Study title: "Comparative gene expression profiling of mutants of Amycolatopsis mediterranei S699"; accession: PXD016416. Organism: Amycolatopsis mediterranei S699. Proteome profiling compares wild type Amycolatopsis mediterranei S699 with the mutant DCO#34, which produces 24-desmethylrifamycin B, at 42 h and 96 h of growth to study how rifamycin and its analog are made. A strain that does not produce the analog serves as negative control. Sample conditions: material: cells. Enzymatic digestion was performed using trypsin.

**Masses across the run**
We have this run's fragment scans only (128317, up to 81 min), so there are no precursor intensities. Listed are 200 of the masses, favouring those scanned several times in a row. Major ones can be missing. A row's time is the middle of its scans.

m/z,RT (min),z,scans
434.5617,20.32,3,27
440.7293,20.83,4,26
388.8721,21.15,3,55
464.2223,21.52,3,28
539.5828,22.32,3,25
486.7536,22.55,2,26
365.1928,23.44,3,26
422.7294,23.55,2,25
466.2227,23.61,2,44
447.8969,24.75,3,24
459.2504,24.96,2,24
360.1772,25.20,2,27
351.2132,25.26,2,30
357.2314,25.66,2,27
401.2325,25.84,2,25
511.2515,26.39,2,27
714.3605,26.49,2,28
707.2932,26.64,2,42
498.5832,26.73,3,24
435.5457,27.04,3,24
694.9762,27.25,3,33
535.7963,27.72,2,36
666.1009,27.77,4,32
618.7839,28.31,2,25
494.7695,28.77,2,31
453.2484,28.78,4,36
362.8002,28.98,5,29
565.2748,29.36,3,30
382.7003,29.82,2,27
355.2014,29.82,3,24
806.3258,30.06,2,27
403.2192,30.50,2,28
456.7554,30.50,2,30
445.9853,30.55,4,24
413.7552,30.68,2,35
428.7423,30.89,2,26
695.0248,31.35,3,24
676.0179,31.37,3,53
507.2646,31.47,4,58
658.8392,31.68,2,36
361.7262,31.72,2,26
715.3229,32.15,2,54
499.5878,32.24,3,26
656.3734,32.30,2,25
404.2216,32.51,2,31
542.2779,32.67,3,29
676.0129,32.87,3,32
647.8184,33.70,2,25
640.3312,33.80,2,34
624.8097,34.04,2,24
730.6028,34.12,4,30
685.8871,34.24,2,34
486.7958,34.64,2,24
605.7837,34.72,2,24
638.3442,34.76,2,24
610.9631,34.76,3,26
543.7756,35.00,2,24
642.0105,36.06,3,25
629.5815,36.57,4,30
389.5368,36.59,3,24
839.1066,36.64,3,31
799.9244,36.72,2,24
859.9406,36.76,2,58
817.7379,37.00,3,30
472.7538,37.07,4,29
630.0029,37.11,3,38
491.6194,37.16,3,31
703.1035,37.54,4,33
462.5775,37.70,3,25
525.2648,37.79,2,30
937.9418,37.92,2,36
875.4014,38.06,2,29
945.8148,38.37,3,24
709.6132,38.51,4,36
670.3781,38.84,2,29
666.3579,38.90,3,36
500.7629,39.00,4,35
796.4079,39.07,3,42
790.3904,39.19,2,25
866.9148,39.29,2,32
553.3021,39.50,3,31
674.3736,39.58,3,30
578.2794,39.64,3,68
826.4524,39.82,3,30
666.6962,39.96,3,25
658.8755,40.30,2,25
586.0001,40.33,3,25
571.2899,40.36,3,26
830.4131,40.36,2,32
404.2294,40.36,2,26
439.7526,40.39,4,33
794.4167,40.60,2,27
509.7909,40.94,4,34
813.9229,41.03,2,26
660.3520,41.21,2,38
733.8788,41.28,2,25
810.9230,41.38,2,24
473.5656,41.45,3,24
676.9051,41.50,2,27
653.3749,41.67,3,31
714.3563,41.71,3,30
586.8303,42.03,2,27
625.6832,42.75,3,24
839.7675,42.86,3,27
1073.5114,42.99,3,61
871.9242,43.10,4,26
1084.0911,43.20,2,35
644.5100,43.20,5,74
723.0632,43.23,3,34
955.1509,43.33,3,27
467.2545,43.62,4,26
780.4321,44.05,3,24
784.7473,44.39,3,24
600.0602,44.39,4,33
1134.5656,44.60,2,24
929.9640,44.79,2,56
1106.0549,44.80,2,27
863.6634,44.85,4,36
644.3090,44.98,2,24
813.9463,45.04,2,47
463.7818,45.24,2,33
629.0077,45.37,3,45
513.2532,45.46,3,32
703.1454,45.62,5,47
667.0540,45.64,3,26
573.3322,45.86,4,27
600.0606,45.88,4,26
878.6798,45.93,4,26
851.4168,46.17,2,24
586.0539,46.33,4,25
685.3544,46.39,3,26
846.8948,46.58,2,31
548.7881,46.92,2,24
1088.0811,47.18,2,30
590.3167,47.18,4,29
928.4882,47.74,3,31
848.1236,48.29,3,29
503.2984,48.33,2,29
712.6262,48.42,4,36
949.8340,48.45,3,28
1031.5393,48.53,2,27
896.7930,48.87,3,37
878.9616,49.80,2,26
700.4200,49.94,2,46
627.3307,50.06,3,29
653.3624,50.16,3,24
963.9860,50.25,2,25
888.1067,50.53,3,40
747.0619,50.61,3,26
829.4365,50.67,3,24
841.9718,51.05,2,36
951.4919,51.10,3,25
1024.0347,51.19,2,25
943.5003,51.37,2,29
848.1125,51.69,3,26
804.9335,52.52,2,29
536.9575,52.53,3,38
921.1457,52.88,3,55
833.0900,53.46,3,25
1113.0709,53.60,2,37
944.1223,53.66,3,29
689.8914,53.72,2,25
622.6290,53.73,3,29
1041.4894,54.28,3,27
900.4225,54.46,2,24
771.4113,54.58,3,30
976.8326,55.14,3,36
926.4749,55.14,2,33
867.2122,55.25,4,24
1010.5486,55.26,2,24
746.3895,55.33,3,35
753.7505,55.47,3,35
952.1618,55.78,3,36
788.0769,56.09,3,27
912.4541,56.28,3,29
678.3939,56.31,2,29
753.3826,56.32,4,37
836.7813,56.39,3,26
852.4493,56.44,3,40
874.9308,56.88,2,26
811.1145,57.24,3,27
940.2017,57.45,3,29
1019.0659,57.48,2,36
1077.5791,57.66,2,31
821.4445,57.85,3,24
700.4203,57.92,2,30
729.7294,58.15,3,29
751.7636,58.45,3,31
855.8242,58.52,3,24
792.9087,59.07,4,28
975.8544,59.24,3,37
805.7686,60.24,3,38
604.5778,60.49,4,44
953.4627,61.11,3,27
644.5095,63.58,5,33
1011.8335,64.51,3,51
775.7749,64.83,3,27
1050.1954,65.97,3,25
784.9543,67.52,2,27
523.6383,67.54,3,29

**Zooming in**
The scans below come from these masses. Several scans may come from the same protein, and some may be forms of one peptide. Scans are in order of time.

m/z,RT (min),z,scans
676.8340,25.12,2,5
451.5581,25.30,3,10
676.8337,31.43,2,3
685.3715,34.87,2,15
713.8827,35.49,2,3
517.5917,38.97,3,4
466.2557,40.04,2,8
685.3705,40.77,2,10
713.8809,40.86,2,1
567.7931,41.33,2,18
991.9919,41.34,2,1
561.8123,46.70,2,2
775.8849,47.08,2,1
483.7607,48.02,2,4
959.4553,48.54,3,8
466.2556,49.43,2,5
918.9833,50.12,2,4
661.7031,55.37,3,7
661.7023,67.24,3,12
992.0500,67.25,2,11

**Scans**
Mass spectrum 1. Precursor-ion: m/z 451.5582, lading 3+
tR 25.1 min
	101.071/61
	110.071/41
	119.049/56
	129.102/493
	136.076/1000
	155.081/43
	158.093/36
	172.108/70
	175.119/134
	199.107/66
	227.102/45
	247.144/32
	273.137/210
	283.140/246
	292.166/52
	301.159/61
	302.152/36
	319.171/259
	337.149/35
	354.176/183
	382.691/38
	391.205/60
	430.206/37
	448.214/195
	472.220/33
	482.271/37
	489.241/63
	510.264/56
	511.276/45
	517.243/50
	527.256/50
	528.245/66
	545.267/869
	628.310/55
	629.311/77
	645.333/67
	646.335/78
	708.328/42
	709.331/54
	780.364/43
Call: YKPGQAYPEGSR
Estimated probability: 0.98
Protein: Aldo/keto reductase (RAM_11130, A0A9R0NU85)
Assigned peaks:
	101.071/61 immonium Q
	110.071/41 n/a
	119.049/56 n/a
	129.102/493 n/a
	136.076/1000 immonium Y
	155.081/43 internal PG
	158.093/36 y1-NH3
	172.108/70 n/a
	175.119/134 y1
	199.107/66 internal PE-CO
	227.102/45 internal PE
	247.144/32 n/a
	273.137/210 y5^2+
	283.140/246 internal PGQ
	292.166/52 b2
	301.159/61 y3-H2O
	302.152/36 n/a
	319.171/259 y3
	337.149/35 n/a
	354.176/183 internal PGQA
	382.691/38 n/a
	391.205/60 n/a
	430.206/37 y4-H2O
	448.214/195 y4
	472.220/33 n/a
	482.271/37 n/a
	489.241/63 n/a
	510.264/56 n/a
	511.276/45 n/a
	517.243/50 internal PGQAY
	527.256/50 y5-H2O
	528.245/66 y5-NH3
	545.267/869 y5
	628.310/55 b6-NH3
	629.311/77 n/a
	645.333/67 b6
	646.335/78 n/a
	708.328/42 y6
	709.331/54 n/a
	780.364/43 n/a

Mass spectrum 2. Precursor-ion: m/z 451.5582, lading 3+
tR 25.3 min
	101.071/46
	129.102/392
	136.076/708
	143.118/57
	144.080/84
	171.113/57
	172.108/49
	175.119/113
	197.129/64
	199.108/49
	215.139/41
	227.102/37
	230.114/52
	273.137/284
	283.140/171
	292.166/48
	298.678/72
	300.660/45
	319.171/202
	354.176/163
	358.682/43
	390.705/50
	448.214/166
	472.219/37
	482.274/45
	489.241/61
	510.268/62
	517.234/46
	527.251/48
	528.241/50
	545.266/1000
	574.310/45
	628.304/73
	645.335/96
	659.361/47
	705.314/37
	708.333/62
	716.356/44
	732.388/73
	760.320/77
Same precursor as scan 1 and at about the same time. Recurring here: scan 1's b2, b6, y1, y3, y4, y5, y5^2+ and y6.
Call: YKPGQAYPEGSR
Estimated probability: 0.99
Protein: Aldo/keto reductase (RAM_11130, A0A9R0NU85)
Assigned peaks:
	101.071/46 immonium Q
	129.102/392 n/a
	136.076/708 immonium Y
	143.118/57 n/a
	144.080/84 n/a
	171.113/57 n/a
	172.108/49 n/a
	175.119/113 y1
	197.129/64 n/a
	199.108/49 internal PE-CO
	215.139/41 n/a
	227.102/37 internal PE
	230.114/52 n/a
	273.137/284 y5^2+
	283.140/171 internal PGQ
	292.166/48 b2
	298.678/72 n/a
	300.660/45 n/a
	319.171/202 y3
	354.176/163 internal PGQA
	358.682/43 n/a
	390.705/50 n/a
	448.214/166 y4
	472.219/37 n/a
	482.274/45 n/a
	489.241/61 n/a
	510.268/62 n/a
	517.234/46 n/a
	527.251/48 y5-H2O
	528.241/50 y5-NH3
	545.266/1000 y5
	574.310/45 n/a
	628.304/73 b6-NH3
	645.335/96 b6
	659.361/47 n/a
	705.314/37 n/a
	708.333/62 y6
	716.356/44 n/a
	732.388/73 n/a
	760.320/77 n/a

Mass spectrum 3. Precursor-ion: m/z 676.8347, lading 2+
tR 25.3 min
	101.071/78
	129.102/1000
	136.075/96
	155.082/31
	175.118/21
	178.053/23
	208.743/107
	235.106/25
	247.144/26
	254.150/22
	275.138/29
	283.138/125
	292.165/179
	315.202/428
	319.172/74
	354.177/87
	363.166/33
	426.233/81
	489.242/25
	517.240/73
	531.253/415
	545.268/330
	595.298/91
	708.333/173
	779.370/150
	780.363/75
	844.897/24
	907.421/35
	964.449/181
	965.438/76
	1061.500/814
Same neutral mass as scan 1, at another charge and at about the same time. The peaks in common include scan 1's b2, y1, y3, y5 and y6.
Call: YKPGQAYPEGSR
Estimated probability: 0.99
Protein: Aldo/keto reductase (RAM_11130, A0A9R0NU85)
Assigned peaks:
	101.071/78 immonium Q
	129.102/1000 n/a
	136.075/96 immonium Y
	155.082/31 internal PG
	175.118/21 y1
	178.053/23 n/a
	208.743/107 n/a
	235.106/25 internal AY
	247.144/26 n/a
	254.150/22 n/a
	275.138/29 b2-NH3
	283.138/125 internal PGQ
	292.165/179 b2
	315.202/428 n/a
	319.172/74 y3
	354.177/87 internal PGQA
	363.166/33 internal QAY
	426.233/81 n/a
	489.242/25 n/a
	517.240/73 internal PGQAY
	531.253/415 y10^2+
	545.268/330 y5
	595.298/91 y11^2+
	708.333/173 y6
	779.370/150 y7
	780.363/75 n/a
	844.897/24 n/a
	907.421/35 y8
	964.449/181 y9
	965.438/76 n/a
	1061.500/814 y10

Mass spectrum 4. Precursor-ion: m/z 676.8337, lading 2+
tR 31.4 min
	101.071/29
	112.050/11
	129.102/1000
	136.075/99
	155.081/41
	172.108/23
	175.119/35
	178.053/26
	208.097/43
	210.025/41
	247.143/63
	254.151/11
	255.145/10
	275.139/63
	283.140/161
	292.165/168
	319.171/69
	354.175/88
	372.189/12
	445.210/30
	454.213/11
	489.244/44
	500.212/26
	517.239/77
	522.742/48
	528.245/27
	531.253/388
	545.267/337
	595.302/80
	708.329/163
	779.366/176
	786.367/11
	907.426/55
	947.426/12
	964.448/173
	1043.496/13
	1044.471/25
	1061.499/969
The same neutral mass as scan 1, in a different charge state, but 6 min later. Recurring here: that scan's b2, y1, y3, y5 and y6.
Call: YKPGQAYPEGSR
Estimated probability: 0.99
Protein: Aldo/keto reductase (RAM_11130, A0A9R0NU85)
Assigned peaks:
	101.071/29 immonium Q
	112.050/11 n/a
	129.102/1000 n/a
	136.075/99 immonium Y
	155.081/41 internal PG
	172.108/23 n/a
	175.119/35 y1
	178.053/26 n/a
	208.097/43 n/a
	210.025/41 n/a
	247.143/63 n/a
	254.151/11 n/a
	255.145/10 n/a
	275.139/63 b2-NH3
	283.140/161 internal PGQ
	292.165/168 b2
	319.171/69 y3
	354.175/88 internal PGQA
	372.189/12 b3-NH3
	445.210/30 y8-H2O^2+
	454.213/11 y8^2+
	489.244/44 n/a
	500.212/26 n/a
	517.239/77 internal PGQAY
	522.742/48 y10-NH3^2+
	528.245/27 y5-NH3
	531.253/388 y10^2+
	545.267/337 y5
	595.302/80 y11^2+
	708.329/163 y6
	779.366/176 y7
	786.367/11 n/a
	907.426/55 y8
	947.426/12 y9-NH3
	964.448/173 y9
	1043.496/13 y10-H2O
	1044.471/25 y10-NH3
	1061.499/969 y10

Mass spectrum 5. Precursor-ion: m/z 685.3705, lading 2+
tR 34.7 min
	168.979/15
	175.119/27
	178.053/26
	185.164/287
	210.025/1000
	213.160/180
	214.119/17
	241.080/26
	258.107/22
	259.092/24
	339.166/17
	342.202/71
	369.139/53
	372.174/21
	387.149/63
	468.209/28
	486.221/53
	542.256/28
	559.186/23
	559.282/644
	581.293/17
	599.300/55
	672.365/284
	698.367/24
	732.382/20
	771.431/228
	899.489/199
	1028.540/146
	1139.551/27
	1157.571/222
Call: VIEEQVIPASER
Estimated probability: 0.99
Protein: Aldo/keto reductase (RAM_11130, A0A9R0NU85)
Assigned peaks:
	168.979/15 n/a
	175.119/27 y1
	178.053/26 n/a
	185.164/287 a2
	210.025/1000 n/a
	213.160/180 b2
	214.119/17 n/a
	241.080/26 internal EE-H2O
	258.107/22 internal EQ
	259.092/24 internal EE
	339.166/17 n/a
	342.202/71 b3
	369.139/53 internal EEQ-H2O
	372.174/21 internal IEE
	387.149/63 internal EEQ
	468.209/28 n/a
	486.221/53 internal EEQV
	542.256/28 y5-NH3
	559.186/23 n/a
	559.282/644 y5
	581.293/17 b5-H2O
	599.300/55 b5
	672.365/284 y6
	698.367/24 b6
	732.382/20 n/a
	771.431/228 y7
	899.489/199 y8
	1028.540/146 y9
	1139.551/27 y10-H2O
	1157.571/222 y10

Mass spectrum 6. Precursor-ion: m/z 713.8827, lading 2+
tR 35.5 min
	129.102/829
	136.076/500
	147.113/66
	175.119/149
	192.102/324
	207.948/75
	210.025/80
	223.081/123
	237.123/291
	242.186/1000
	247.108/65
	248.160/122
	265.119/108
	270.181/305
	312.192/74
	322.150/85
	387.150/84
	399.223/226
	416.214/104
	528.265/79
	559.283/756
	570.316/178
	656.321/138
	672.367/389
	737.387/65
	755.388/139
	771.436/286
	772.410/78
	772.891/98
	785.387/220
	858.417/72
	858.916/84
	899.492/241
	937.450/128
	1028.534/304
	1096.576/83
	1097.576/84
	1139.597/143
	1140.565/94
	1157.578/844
Against scan 5, the neutral mass is about 57.02 Da heavier. The peaks in common include that scan's y1, y5, y6, y7, y8, y9 and y10. Moved by the same mass: that scan's b2 to 270.18, b3 to 399.22, b5 to 656.32, b6 to 755.39.
Call: [+57.0215]-VIEEQVIPASER
Estimated probability: 0.65
Competing matches: other, 0.35
Protein: Aldo/keto reductase (RAM_11130, A0A9R0NU85), if the peptide is right
Assigned peaks:
	129.102/829 a1
	136.076/500 n/a
	147.113/66 n/a
	175.119/149 y1
	192.102/324 n/a
	207.948/75 n/a
	210.025/80 n/a
	223.081/123 n/a
	237.123/291 n/a
	242.186/1000 a2
	247.108/65 n/a
	248.160/122 n/a
	265.119/108 n/a
	270.181/305 b2
	312.192/74 n/a
	322.150/85 n/a
	387.150/84 internal EEQ
	399.223/226 b3
	416.214/104 n/a
	528.265/79 b4
	559.283/756 y5
	570.316/178 n/a
	656.321/138 b5
	672.367/389 y6
	737.387/65 b6-H2O
	755.388/139 b6
	771.436/286 y7
	772.410/78 n/a
	772.891/98 n/a
	785.387/220 n/a
	858.417/72 n/a
	858.916/84 n/a
	899.492/241 y8
	937.450/128 n/a
	1028.534/304 y9
	1096.576/83 n/a
	1097.576/84 n/a
	1139.597/143 n/a
	1140.565/94 n/a
	1157.578/844 y10

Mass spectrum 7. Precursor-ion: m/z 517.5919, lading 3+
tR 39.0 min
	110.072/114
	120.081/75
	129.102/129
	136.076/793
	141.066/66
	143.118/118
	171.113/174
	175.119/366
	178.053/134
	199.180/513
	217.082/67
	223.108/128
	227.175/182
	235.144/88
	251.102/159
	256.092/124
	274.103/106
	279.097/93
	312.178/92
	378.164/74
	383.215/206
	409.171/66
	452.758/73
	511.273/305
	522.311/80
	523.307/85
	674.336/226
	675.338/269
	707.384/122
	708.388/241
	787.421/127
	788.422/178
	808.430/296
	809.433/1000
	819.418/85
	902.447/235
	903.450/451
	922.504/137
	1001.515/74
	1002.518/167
Call: LGTDYVDLYQAHR
Estimated probability: 0.99
Protein: Aldo/keto reductase (RAM_11130, A0A9R0NU85)
Assigned peaks:
	110.072/114 immonium H
	120.081/75 n/a
	129.102/129 n/a
	136.076/793 immonium Y
	141.066/66 n/a
	143.118/118 a2
	171.113/174 b2
	175.119/366 y1
	178.053/134 n/a
	199.180/513 n/a
	217.082/67 n/a
	223.108/128 n/a
	227.175/182 n/a
	235.144/88 n/a
	251.102/159 n/a
	256.092/124 internal GTD-H2O
	274.103/106 internal GTD
	279.097/93 n/a
	312.178/92 y2
	378.164/74 internal DYV
	383.215/206 y3
	409.171/66 n/a
	452.758/73 n/a
	511.273/305 y4
	522.311/80 n/a
	523.307/85 n/a
	674.336/226 y5
	675.338/269 n/a
	707.384/122 n/a
	708.388/241 n/a
	787.421/127 y6
	788.422/178 n/a
	808.430/296 n/a
	809.433/1000 n/a
	819.418/85 n/a
	902.447/235 y7
	903.450/451 n/a
	922.504/137 n/a
	1001.515/74 y8
	1002.518/167 n/a

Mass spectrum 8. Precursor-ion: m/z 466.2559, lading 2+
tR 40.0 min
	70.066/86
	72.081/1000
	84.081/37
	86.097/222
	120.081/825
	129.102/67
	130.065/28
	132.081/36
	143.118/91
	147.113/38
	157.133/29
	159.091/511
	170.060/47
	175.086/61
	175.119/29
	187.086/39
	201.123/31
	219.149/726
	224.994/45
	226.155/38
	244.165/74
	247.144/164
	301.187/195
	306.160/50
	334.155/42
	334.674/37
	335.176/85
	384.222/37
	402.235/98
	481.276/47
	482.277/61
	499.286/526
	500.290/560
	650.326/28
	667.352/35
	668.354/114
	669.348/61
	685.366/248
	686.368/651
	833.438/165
Call: VFWPTGPK
Estimated probability: 0.99
Protein: Aldo/keto reductase (RAM_11130, A0A9R0NU85)
Assigned peaks:
	70.066/86 immonium P
	72.081/1000 immonium V
	84.081/37 immonium K-NH3
	86.097/222 n/a
	120.081/825 immonium F
	129.102/67 y1-H2O
	130.065/28 n/a
	132.081/36 n/a
	143.118/91 n/a
	147.113/38 y1
	157.133/29 n/a
	159.091/511 immonium W
	170.060/47 n/a
	175.086/61 n/a
	175.119/29 n/a
	187.086/39 n/a
	201.123/31 n/a
	219.149/726 a2
	224.994/45 n/a
	226.155/38 y2-H2O
	244.165/74 y2
	247.144/164 b2
	301.187/195 y3
	306.160/50 internal FW-CO
	334.155/42 internal FW
	334.674/37 y6-NH3^2+
	335.176/85 n/a
	384.222/37 y4-H2O
	402.235/98 y4
	481.276/47 y5-H2O
	482.277/61 n/a
	499.286/526 y5
	500.290/560 n/a
	650.326/28 n/a
	667.352/35 y6-H2O
	668.354/114 n/a
	669.348/61 n/a
	685.366/248 y6
	686.368/651 n/a
	833.438/165 n/a

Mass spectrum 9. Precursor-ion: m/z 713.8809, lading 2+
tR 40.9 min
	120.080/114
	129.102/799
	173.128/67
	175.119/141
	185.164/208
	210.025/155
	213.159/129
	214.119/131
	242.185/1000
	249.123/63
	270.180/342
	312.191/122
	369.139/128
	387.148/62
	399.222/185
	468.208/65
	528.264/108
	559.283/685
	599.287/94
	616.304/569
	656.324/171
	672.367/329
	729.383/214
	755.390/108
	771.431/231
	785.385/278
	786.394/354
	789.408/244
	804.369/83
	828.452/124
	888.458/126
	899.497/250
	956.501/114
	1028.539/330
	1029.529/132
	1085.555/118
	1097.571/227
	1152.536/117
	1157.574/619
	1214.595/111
Compared with scan 5, this peptide measures about 57.02 Da heavier. The peaks in common include that scan's y1, y5, y6, y7, y8, y9 and y10. Moved by the same mass: that scan's b2 to 270.18, b3 to 399.22, b5 to 656.32, b6 to 755.39.
Call: [+57.0215]-VIEEQVIPASER
Estimated probability: 0.65
Competing matches: VIE[+57.0215]EQVIPASER, 0.05; other, 0.30
The peaks do not settle the modification site.
Protein: Aldo/keto reductase (RAM_11130, A0A9R0NU85), if the peptide is right
Assigned peaks (best match):
	120.080/114 n/a
	129.102/799 a1
	173.128/67 n/a
	175.119/141 y1
	185.164/208 internal VI-CO
	210.025/155 n/a
	213.159/129 internal VI
	214.119/131 n/a
	242.185/1000 a2
	249.123/63 n/a
	270.180/342 b2
	312.191/122 n/a
	369.139/128 internal EEQ-H2O
	387.148/62 internal EEQ
	399.222/185 b3
	468.208/65 n/a
	528.264/108 b4
	559.283/685 y5
	599.287/94 n/a
	616.304/569 n/a
	656.324/171 b5
	672.367/329 y6
	729.383/214 n/a
	755.390/108 b6
	771.431/231 y7
	785.385/278 n/a
	786.394/354 n/a
	789.408/244 n/a
	804.369/83 n/a
	828.452/124 n/a
	888.458/126 n/a
	899.497/250 y8
	956.501/114 n/a
	1028.539/330 y9
	1029.529/132 n/a
	1085.555/118 n/a
	1097.571/227 n/a
	1152.536/117 n/a
	1157.574/619 y10
	1214.595/111 n/a

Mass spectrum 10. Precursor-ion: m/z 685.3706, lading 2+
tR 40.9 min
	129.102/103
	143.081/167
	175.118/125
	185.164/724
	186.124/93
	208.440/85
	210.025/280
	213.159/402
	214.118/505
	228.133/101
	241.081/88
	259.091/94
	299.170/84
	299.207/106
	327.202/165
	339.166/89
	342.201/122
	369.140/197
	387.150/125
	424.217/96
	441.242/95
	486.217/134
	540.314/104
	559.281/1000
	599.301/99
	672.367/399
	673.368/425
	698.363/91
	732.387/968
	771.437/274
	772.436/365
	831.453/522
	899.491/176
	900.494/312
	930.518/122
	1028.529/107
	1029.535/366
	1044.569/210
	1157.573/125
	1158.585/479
The same precursor as scan 5, but 6 min later. The peaks in common include scan 5's b6, y1, y5, y6, y7, y8, y9 and y10.
Call: VIEEQVIPASER
Estimated probability: 0.99
Protein: Aldo/keto reductase (RAM_11130, A0A9R0NU85)
Assigned peaks:
	129.102/103 n/a
	143.081/167 n/a
	175.118/125 y1
	185.164/724 a2
	186.124/93 n/a
	208.440/85 n/a
	210.025/280 n/a
	213.159/402 b2
	214.118/505 n/a
	228.133/101 n/a
	241.081/88 n/a
	259.091/94 n/a
	299.170/84 n/a
	299.207/106 n/a
	327.202/165 n/a
	339.166/89 n/a
	342.201/122 b3
	369.140/197 internal EEQ-H2O
	387.150/125 internal EEQ
	424.217/96 n/a
	441.242/95 y8-H2O^2+
	486.217/134 internal EEQV
	540.314/104 n/a
	559.281/1000 y5
	599.301/99 b5
	672.367/399 y6
	673.368/425 n/a
	698.363/91 b6
	732.387/968 n/a
	771.437/274 y7
	772.436/365 n/a
	831.453/522 n/a
	899.491/176 y8
	900.494/312 n/a
	930.518/122 n/a
	1028.529/107 y9
	1029.535/366 n/a
	1044.569/210 n/a
	1157.573/125 y10
	1158.585/479 n/a
Probable co-eluting peptide: AAALNVVPTSTGAAK (2+), giving b2 (143.08); b3 (214.12); b4 (327.20); b6 (540.31); y8 (732.39); y9 (831.45); y10 (930.52); y11 (1044.57)

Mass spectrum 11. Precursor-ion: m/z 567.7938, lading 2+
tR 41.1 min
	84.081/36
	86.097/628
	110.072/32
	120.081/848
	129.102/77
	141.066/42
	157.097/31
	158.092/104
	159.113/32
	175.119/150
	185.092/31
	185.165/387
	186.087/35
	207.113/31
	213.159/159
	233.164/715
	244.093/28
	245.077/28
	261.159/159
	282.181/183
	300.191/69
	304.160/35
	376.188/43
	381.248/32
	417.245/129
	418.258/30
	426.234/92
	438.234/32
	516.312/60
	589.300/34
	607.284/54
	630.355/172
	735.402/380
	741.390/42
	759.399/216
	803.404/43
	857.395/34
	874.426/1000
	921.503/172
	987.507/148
Call: FLDENVLER
Estimated probability: 0.99
Protein: Aldo/keto reductase (RAM_11130, A0A9R0NU85)
Assigned peaks:
	84.081/36 n/a
	86.097/628 immonium L/I
	110.072/32 n/a
	120.081/848 immonium F
	129.102/77 n/a
	141.066/42 n/a
	157.097/31 n/a
	158.092/104 y1-NH3
	159.113/32 n/a
	175.119/150 y1
	185.092/31 n/a
	185.165/387 internal VL-CO
	186.087/35 n/a
	207.113/31 n/a
	213.159/159 internal VL
	233.164/715 a2
	244.093/28 internal EN
	245.077/28 internal DE
	261.159/159 b2
	282.181/183 n/a
	300.191/69 n/a
	304.160/35 y2
	376.188/43 b3
	381.248/32 n/a
	417.245/129 y3
	418.258/30 n/a
	426.234/92 n/a
	438.234/32 n/a
	516.312/60 y4
	589.300/34 n/a
	607.284/54 n/a
	630.355/172 y5
	735.402/380 n/a
	741.390/42 y6-H2O
	759.399/216 y6
	803.404/43 n/a
	857.395/34 y7-NH3
	874.426/1000 y7
	921.503/172 n/a
	987.507/148 y8

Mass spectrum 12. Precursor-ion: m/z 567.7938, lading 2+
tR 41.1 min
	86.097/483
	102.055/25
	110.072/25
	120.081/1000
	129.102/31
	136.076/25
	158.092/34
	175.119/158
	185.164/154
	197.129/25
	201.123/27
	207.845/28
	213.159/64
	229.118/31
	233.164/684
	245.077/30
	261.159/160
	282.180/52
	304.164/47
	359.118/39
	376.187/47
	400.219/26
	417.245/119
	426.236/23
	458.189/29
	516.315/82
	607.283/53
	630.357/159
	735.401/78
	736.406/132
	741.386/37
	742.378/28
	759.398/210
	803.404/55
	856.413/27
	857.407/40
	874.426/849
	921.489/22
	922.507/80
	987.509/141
Same precursor as scan 11 and at about the same time. Recurring here: scan 11's y1, y2, y3, y4, y5, y6, y7 and y8.
Call: FLDENVLER
Estimated probability: 0.99
Protein: Aldo/keto reductase (RAM_11130, A0A9R0NU85)
Assigned peaks:
	86.097/483 immonium L/I
	102.055/25 immonium E
	110.072/25 n/a
	120.081/1000 immonium F
	129.102/31 n/a
	136.076/25 n/a
	158.092/34 y1-NH3
	175.119/158 y1
	185.164/154 internal VL-CO
	197.129/25 n/a
	201.123/27 internal LD-CO
	207.845/28 n/a
	213.159/64 internal VL
	229.118/31 internal LD
	233.164/684 a2
	245.077/30 internal DE
	261.159/160 b2
	282.180/52 n/a
	304.164/47 y2
	359.118/39 internal DEN
	376.187/47 b3
	400.219/26 y3-NH3
	417.245/119 y3
	426.236/23 n/a
	458.189/29 internal DENV
	516.315/82 y4
	607.283/53 n/a
	630.357/159 y5
	735.401/78 n/a
	736.406/132 n/a
	741.386/37 y6-H2O
	742.378/28 y6-NH3
	759.398/210 y6
	803.404/55 n/a
	856.413/27 y7-H2O
	857.407/40 y7-NH3
	874.426/849 y7
	921.489/22 n/a
	922.507/80 n/a
	987.509/141 y8

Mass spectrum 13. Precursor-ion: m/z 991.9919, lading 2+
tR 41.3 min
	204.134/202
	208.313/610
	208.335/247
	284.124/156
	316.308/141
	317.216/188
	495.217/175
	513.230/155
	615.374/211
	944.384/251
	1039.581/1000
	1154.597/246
Call: GPEAGTSGTADPAQQGGALLGK
Estimated probability: 0.90
Protein: Uncharacterized protein (RAM_36965, A0A9R0P450)
Assigned peaks:
	204.134/202 y2
	208.313/610 n/a
	208.335/247 n/a
	284.124/156 b3
	316.308/141 n/a
	317.216/188 y3
	495.217/175 b6-H2O
	513.230/155 b6
	615.374/211 y7
	944.384/251 b11
	1039.581/1000 y11
	1154.597/246 y12

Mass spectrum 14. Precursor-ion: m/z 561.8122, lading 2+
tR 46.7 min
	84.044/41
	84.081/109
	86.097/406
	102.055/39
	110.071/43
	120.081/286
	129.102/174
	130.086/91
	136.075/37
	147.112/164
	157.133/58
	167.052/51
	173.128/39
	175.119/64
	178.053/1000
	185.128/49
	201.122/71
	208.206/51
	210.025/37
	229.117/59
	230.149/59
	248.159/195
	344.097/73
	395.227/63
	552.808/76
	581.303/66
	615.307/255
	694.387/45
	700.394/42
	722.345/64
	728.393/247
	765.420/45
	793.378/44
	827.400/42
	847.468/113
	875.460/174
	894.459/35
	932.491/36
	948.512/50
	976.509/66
Call: RESLEIFTK
Estimated probability: 0.99
Protein: Aldo/keto reductase (RAM_11130, A0A9R0NU85)
Assigned peaks:
	84.044/41 immonium E-H2O
	84.081/109 immonium K-NH3
	86.097/406 immonium L/I
	102.055/39 immonium E
	110.071/43 n/a
	120.081/286 immonium F
	129.102/174 y1-H2O
	130.086/91 y1-NH3
	136.075/37 n/a
	147.112/164 y1
	157.133/58 n/a
	167.052/51 n/a
	173.128/39 internal SL-CO
	175.119/64 n/a
	178.053/1000 n/a
	185.128/49 n/a
	201.122/71 internal SL
	208.206/51 n/a
	210.025/37 n/a
	229.117/59 n/a
	230.149/59 y2-H2O
	248.159/195 y2
	344.097/73 n/a
	395.227/63 y3
	552.808/76 p-H2O^2+
	581.303/66 n/a
	615.307/255 b5
	694.387/45 n/a
	700.394/42 a6
	722.345/64 n/a
	728.393/247 b6
	765.420/45 n/a
	793.378/44 n/a
	827.400/42 n/a
	847.468/113 a7
	875.460/174 b7
	894.459/35 n/a
	932.491/36 n/a
	948.512/50 a8
	976.509/66 b8

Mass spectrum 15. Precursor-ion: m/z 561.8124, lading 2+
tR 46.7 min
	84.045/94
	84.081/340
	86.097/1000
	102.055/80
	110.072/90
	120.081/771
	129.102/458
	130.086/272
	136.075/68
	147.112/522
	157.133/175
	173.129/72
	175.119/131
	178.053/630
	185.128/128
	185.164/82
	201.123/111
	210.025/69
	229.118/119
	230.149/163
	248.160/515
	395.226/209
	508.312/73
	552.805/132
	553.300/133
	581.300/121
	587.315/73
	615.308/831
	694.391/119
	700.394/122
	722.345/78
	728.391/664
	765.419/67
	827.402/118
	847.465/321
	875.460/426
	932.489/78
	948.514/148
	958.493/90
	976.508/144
The same precursor as scan 14 and at about the same time. Recurring here: that scan's b5, b6, b7, b8, y1, y2 and y3.
Call: RESLEIFTK
Estimated probability: 0.99
Protein: Aldo/keto reductase (RAM_11130, A0A9R0NU85)
Assigned peaks:
	84.045/94 immonium E-H2O
	84.081/340 immonium K-NH3
	86.097/1000 immonium L/I
	102.055/80 immonium E
	110.072/90 n/a
	120.081/771 immonium F
	129.102/458 y1-H2O
	130.086/272 y1-NH3
	136.075/68 n/a
	147.112/522 y1
	157.133/175 n/a
	173.129/72 internal SL-CO
	175.119/131 n/a
	178.053/630 n/a
	185.128/128 n/a
	185.164/82 n/a
	201.123/111 internal SL
	210.025/69 n/a
	229.118/119 n/a
	230.149/163 y2-H2O
	248.160/515 y2
	395.226/209 y3
	508.312/73 y4
	552.805/132 p-H2O^2+
	553.300/133 p-NH3^2+
	581.300/121 n/a
	587.315/73 a5
	615.308/831 b5
	694.391/119 n/a
	700.394/122 a6
	722.345/78 n/a
	728.391/664 b6
	765.419/67 n/a
	827.402/118 n/a
	847.465/321 a7
	875.460/426 b7
	932.489/78 n/a
	948.514/148 a8
	958.493/90 b8-H2O
	976.508/144 b8

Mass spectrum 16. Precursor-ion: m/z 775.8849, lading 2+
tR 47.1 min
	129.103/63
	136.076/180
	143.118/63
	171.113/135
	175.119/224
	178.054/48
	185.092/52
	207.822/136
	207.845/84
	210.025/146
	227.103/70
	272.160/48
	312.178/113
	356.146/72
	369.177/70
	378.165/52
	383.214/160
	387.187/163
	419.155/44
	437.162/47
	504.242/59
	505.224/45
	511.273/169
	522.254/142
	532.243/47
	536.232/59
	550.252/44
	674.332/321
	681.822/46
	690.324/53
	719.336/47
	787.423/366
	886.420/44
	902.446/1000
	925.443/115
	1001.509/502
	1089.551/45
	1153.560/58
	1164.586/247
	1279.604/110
Same neutral mass as scan 7, at another charge, but 8 min later. Shared peaks include scan 7's y1, y2, y3, y4, y5, y6, y7 and y8.
Call: LGTDYVDLYQAHR
Estimated probability: 0.99
Protein: Aldo/keto reductase (RAM_11130, A0A9R0NU85)
Assigned peaks:
	129.103/63 n/a
	136.076/180 immonium Y
	143.118/63 a2
	171.113/135 b2
	175.119/224 y1
	178.054/48 n/a
	185.092/52 n/a
	207.822/136 n/a
	207.845/84 n/a
	210.025/146 n/a
	227.103/70 n/a
	272.160/48 b3
	312.178/113 y2
	356.146/72 n/a
	369.177/70 b4-H2O
	378.165/52 internal DYV
	383.214/160 y3
	387.187/163 b4
	419.155/44 n/a
	437.162/47 n/a
	504.242/59 n/a
	505.224/45 n/a
	511.273/169 y4
	522.254/142 a5
	532.243/47 b5-H2O
	536.232/59 n/a
	550.252/44 b5
	674.332/321 y5
	681.822/46 y11-H2O^2+
	690.324/53 n/a
	719.336/47 y12^2+
	787.423/366 y6
	886.420/44 n/a
	902.446/1000 y7
	925.443/115 n/a
	1001.509/502 y8
	1089.551/45 n/a
	1153.560/58 n/a
	1164.586/247 y9
	1279.604/110 y10

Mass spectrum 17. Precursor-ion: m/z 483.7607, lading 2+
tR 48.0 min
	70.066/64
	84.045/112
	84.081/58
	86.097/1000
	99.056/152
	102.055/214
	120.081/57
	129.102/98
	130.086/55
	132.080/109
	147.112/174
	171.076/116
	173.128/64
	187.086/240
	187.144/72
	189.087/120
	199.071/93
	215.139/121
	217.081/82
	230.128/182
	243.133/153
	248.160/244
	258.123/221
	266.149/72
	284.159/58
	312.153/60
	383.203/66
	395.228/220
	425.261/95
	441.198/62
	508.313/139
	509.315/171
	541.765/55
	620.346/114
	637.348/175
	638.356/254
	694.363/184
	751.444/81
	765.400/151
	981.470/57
Against scan 14, the neutral mass is about 156.10 Da lighter. The peaks in common include scan 14's y1, y2 and y3.
Call: ESLEIFTK
Estimated probability: 0.99
Protein: Aldo/keto reductase (RAM_11130, A0A9R0NU85)
Assigned peaks:
	70.066/64 n/a
	84.045/112 immonium E-H2O
	84.081/58 immonium K-NH3
	86.097/1000 immonium L/I
	99.056/152 n/a
	102.055/214 a1
	120.081/57 immonium F
	129.102/98 y1-H2O
	130.086/55 y1-NH3
	132.080/109 n/a
	147.112/174 y1
	171.076/116 n/a
	173.128/64 n/a
	187.086/240 n/a
	187.144/72 n/a
	189.087/120 a2
	199.071/93 b2-H2O
	215.139/121 internal LE-CO
	217.081/82 b2
	230.128/182 n/a
	243.133/153 internal LE
	248.160/244 y2
	258.123/221 n/a
	266.149/72 n/a
	284.159/58 n/a
	312.153/60 b3-H2O
	383.203/66 n/a
	395.228/220 y3
	425.261/95 n/a
	441.198/62 b4-H2O
	508.313/139 y4
	509.315/171 n/a
	541.765/55 n/a
	620.346/114 n/a
	637.348/175 y5
	638.356/254 n/a
	694.363/184 n/a
	751.444/81 n/a
	765.400/151 n/a
	981.470/57 n/a

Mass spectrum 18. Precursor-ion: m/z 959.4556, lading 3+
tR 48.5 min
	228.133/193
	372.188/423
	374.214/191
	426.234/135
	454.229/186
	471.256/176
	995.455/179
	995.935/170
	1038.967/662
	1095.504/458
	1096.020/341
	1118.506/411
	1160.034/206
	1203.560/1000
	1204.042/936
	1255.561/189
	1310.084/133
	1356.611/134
Call: SGLNVSEISYGNWLTHGSQVEEDQAR
Estimated probability: 0.90
Protein: Aldo/keto reductase (RAM_11130, A0A9R0NU85)
Assigned peaks:
	228.133/193 internal LN
	372.188/423 b4
	374.214/191 y3
	426.234/135 n/a
	454.229/186 b5-NH3
	471.256/176 b5
	995.455/179 y17^2+
	995.935/170 n/a
	1038.967/662 y18^2+
	1095.504/458 y19^2+
	1096.020/341 n/a
	1118.506/411 y10
	1160.034/206 y20^2+
	1203.560/1000 y21^2+
	1204.042/936 n/a
	1255.561/189 y11
	1310.084/133 n/a
	1356.611/134 y12

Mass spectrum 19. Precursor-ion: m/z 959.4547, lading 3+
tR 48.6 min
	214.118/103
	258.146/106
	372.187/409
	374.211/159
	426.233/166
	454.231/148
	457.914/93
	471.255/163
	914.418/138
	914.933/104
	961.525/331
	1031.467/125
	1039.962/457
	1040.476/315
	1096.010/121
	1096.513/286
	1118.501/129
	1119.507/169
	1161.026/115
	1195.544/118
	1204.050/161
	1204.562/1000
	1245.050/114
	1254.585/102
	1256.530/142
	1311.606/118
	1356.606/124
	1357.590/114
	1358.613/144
Same precursor as scan 18 and at about the same time. The peaks in common include that scan's b4, b5, y3, y10 and y12.
Call: SGLNVSEISYGNWLTHGSQVEEDQAR
Estimated probability: 0.60
Competing matches: other, 0.40
Protein: Aldo/keto reductase (RAM_11130, A0A9R0NU85), if the peptide is right
Assigned peaks:
	214.118/103 n/a
	258.146/106 b3
	372.187/409 b4
	374.211/159 y3
	426.233/166 n/a
	454.231/148 b5-NH3
	457.914/93 n/a
	471.255/163 b5
	914.418/138 n/a
	914.933/104 n/a
	961.525/331 n/a
	1031.467/125 n/a
	1039.962/457 n/a
	1040.476/315 n/a
	1096.010/121 n/a
	1096.513/286 n/a
	1118.501/129 y10
	1119.507/169 y10 isotope
	1161.026/115 n/a
	1195.544/118 n/a
	1204.050/161 n/a
	1204.562/1000 n/a
	1245.050/114 n/a
	1254.585/102 n/a
	1256.530/142 n/a
	1311.606/118 n/a
	1356.606/124 y12
	1357.590/114 n/a
	1358.613/144 n/a

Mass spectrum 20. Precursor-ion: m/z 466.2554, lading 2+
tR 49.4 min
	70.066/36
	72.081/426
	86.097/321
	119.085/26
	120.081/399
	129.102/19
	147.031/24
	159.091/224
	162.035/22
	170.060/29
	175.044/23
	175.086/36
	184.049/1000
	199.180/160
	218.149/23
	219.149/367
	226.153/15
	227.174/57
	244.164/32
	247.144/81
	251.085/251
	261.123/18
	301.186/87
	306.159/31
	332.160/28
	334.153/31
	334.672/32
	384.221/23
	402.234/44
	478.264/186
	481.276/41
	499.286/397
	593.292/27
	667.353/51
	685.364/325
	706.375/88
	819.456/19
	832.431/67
The same precursor as scan 8, but 9 min later. Shared peaks include that scan's b2, y2, y3, y4, y5 and y6.
Call: VFWPTGPK
Estimated probability: 0.99
Protein: Aldo/keto reductase (RAM_11130, A0A9R0NU85)
Assigned peaks:
	70.066/36 immonium P
	72.081/426 immonium V
	86.097/321 n/a
	119.085/26 n/a
	120.081/399 immonium F
	129.102/19 y1-H2O
	147.031/24 n/a
	159.091/224 immonium W
	162.035/22 n/a
	170.060/29 n/a
	175.044/23 n/a
	175.086/36 n/a
	184.049/1000 n/a
	199.180/160 n/a
	218.149/23 n/a
	219.149/367 a2
	226.153/15 y2-H2O
	227.174/57 n/a
	244.164/32 y2
	247.144/81 b2
	251.085/251 n/a
	261.123/18 n/a
	301.186/87 y3
	306.159/31 internal FW-CO
	332.160/28 n/a
	334.153/31 internal FW
	334.672/32 y6-NH3^2+
	384.221/23 y4-H2O
	402.234/44 y4
	478.264/186 n/a
	481.276/41 y5-H2O
	499.286/397 y5
	593.292/27 n/a
	667.353/51 y6-H2O
	685.364/325 y6
	706.375/88 n/a
	819.456/19 n/a
	832.431/67 y7

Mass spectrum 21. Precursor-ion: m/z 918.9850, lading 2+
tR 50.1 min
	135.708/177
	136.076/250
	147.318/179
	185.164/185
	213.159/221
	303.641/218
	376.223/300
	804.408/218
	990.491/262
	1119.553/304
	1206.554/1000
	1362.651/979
Call: VLYVGVSEWTAEQISR
Estimated probability: 0.90
Protein: Aldo/keto reductase (RAM_11130, A0A9R0NU85)
Assigned peaks:
	135.708/177 n/a
	136.076/250 immonium Y
	147.318/179 n/a
	185.164/185 a2
	213.159/221 b2
	303.641/218 n/a
	376.223/300 b3
	804.408/218 y7
	990.491/262 y8
	1119.553/304 y9
	1206.554/1000 y10
	1362.651/979 y12

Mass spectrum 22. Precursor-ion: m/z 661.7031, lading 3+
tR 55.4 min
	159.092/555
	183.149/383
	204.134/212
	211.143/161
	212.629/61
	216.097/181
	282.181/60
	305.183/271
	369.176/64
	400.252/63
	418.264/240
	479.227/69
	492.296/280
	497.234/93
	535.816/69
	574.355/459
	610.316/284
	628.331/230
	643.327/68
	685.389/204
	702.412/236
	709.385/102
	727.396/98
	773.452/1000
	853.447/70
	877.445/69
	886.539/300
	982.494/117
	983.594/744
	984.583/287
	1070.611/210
Call: EGLSQIVWSPIAQGVLTGK
Estimated probability: 0.99
Protein: Aldo/keto reductase (RAM_11130, A0A9R0NU85)
Assigned peaks:
	159.092/555 immonium W
	183.149/383 internal PI-CO
	204.134/212 y2
	211.143/161 internal PI
	212.629/61 n/a
	216.097/181 internal SQ
	282.181/60 internal PIA
	305.183/271 y3
	369.176/64 b4-H2O
	400.252/63 y4-H2O
	418.264/240 y4
	479.227/69 n/a
	492.296/280 y10^2+
	497.234/93 b5-H2O
	535.816/69 y11^2+
	574.355/459 y6
	610.316/284 b6-H2O
	628.331/230 b6
	643.327/68 n/a
	685.389/204 y7-NH3
	702.412/236 y7
	709.385/102 b7-H2O
	727.396/98 b7
	773.452/1000 y8
	853.447/70 n/a
	877.445/69 n/a
	886.539/300 y9
	982.494/117 b9-H2O
	983.594/744 y10
	984.583/287 n/a
	1070.611/210 y11

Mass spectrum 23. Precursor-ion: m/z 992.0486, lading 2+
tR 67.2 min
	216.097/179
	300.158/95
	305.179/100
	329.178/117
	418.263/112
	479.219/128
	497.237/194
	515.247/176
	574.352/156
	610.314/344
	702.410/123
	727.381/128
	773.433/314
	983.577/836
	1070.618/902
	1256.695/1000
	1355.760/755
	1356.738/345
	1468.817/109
Same neutral mass as scan 22, in a different charge state, but 12 min later. Shared peaks include that scan's y3, y4, y6, y7, y10 and y11.
Call: EGLSQIVWSPIAQGVLTGK
Estimated probability: 0.99
Protein: Aldo/keto reductase (RAM_11130, A0A9R0NU85)
Assigned peaks:
	216.097/179 internal SQ
	300.158/95 b3
	305.179/100 y3
	329.178/117 internal LSQ
	418.263/112 y4
	479.219/128 n/a
	497.237/194 b5-H2O
	515.247/176 b5
	574.352/156 y6
	610.314/344 b6-H2O
	702.410/123 y7
	727.381/128 n/a
	773.433/314 n/a
	983.577/836 y10
	1070.618/902 y11
	1256.695/1000 y12
	1355.760/755 y13
	1356.738/345 n/a
	1468.817/109 n/a

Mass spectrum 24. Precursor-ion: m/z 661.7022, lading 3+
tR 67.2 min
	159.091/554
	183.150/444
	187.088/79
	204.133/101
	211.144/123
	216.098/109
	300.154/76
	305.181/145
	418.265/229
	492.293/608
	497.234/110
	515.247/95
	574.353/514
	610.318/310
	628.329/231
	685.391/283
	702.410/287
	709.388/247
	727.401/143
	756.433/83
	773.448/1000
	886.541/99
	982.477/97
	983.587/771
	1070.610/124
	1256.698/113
The same neutral mass as scan 23, in a different charge state and at about the same time. Recurring here: that scan's b5, y3, y4, y6, y7, y10, y11 and y12.
Call: EGLSQIVWSPIAQGVLTGK
Estimated probability: 0.99
Protein: Aldo/keto reductase (RAM_11130, A0A9R0NU85)
Assigned peaks:
	159.091/554 immonium W
	183.150/444 internal PI-CO
	187.088/79 n/a
	204.133/101 y2
	211.144/123 internal PI
	216.098/109 internal SQ
	300.154/76 b3
	305.181/145 y3
	418.265/229 y4
	492.293/608 y10^2+
	497.234/110 b5-H2O
	515.247/95 b5
	574.353/514 y6
	610.318/310 b6-H2O
	628.329/231 b6
	685.391/283 y7-NH3
	702.410/287 y7
	709.388/247 b7-H2O
	727.401/143 b7
	756.433/83 y8-NH3
	773.448/1000 y8
	886.541/99 y9
	982.477/97 n/a
	983.587/771 y10
	1070.610/124 y11
	1256.698/113 y12

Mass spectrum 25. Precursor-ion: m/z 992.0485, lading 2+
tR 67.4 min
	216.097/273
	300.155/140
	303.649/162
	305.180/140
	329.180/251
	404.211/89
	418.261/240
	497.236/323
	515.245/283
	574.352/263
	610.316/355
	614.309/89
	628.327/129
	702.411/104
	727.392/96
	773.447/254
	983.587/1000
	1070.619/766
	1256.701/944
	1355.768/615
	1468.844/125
Same precursor as scan 23 and at about the same time. Recurring here: scan 23's y3, y4, y6, y7, y10, y11, y12 and y13.
Call: EGLSQIVWSPIAQGVLTGK
Estimated probability: 0.99
Protein: Aldo/keto reductase (RAM_11130, A0A9R0NU85)
Assigned peaks:
	216.097/273 internal SQ
	300.155/140 b3
	303.649/162 n/a
	305.180/140 y3
	329.180/251 internal LSQ
	404.211/89 n/a
	418.261/240 y4
	497.236/323 b5-H2O
	515.245/283 b5
	574.352/263 y6
	610.316/355 b6-H2O
	614.309/89 n/a
	628.327/129 b6
	702.411/104 y7
	727.392/96 b7
	773.447/254 y8
	983.587/1000 y10
	1070.619/766 y11
	1256.701/944 y12
	1355.768/615 y13
	1468.844/125 y14

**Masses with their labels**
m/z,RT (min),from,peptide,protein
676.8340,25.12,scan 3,YKPGQAYPEGSR,Aldo/keto reductase (A0A9R0NU85)
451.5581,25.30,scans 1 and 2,YKPGQAYPEGSR,Aldo/keto reductase (A0A9R0NU85)
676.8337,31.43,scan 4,YKPGQAYPEGSR,Aldo/keto reductase (A0A9R0NU85)
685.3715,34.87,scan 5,VIEEQVIPASER,Aldo/keto reductase (A0A9R0NU85)
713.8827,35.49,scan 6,[+57.0215]-VIEEQVIPASER (uncertain),"Aldo/keto reductase (A0A9R0NU85), if the peptide is right"
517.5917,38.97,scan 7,LGTDYVDLYQAHR,Aldo/keto reductase (A0A9R0NU85)
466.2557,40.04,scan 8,VFWPTGPK,Aldo/keto reductase (A0A9R0NU85)
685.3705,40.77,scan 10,VIEEQVIPASER,Aldo/keto reductase (A0A9R0NU85)
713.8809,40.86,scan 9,[+57.0215]-VIEEQVIPASER (uncertain),"Aldo/keto reductase (A0A9R0NU85), if the peptide is right"
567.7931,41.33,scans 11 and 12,FLDENVLER,Aldo/keto reductase (A0A9R0NU85)
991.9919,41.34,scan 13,GPEAGTSGTADPAQQGGALLGK,Uncharacterized protein (A0A9R0P450)
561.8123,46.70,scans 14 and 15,RESLEIFTK,Aldo/keto reductase (A0A9R0NU85)
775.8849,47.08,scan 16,LGTDYVDLYQAHR,Aldo/keto reductase (A0A9R0NU85)
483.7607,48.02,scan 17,ESLEIFTK,Aldo/keto reductase (A0A9R0NU85)
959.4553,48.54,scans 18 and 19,SGLNVSEISYGNWLTHGSQVEEDQAR,Aldo/keto reductase (A0A9R0NU85)
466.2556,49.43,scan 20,VFWPTGPK,Aldo/keto reductase (A0A9R0NU85)
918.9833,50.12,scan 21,VLYVGVSEWTAEQISR,Aldo/keto reductase (A0A9R0NU85)
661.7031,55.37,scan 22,EGLSQIVWSPIAQGVLTGK,Aldo/keto reductase (A0A9R0NU85)
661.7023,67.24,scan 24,EGLSQIVWSPIAQGVLTGK,Aldo/keto reductase (A0A9R0NU85)
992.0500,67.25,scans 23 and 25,EGLSQIVWSPIAQGVLTGK,Aldo/keto reductase (A0A9R0NU85)

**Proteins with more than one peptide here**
- Scans 1, 2, 3, 4, 5, 7, 8, 10, 11, 12, 14, 15, 16, 17, 18, 20, 21, 22, 23, 24 and 25: 10 peptides of Aldo/keto reductase (RAM_11130, A0A9R0NU85). These scans cover residues 9-34, 72-88, 111-123, 146-161, 186-228 and 242-250 of its 329 residues. Scans 6, 9 and 19 may belong here too.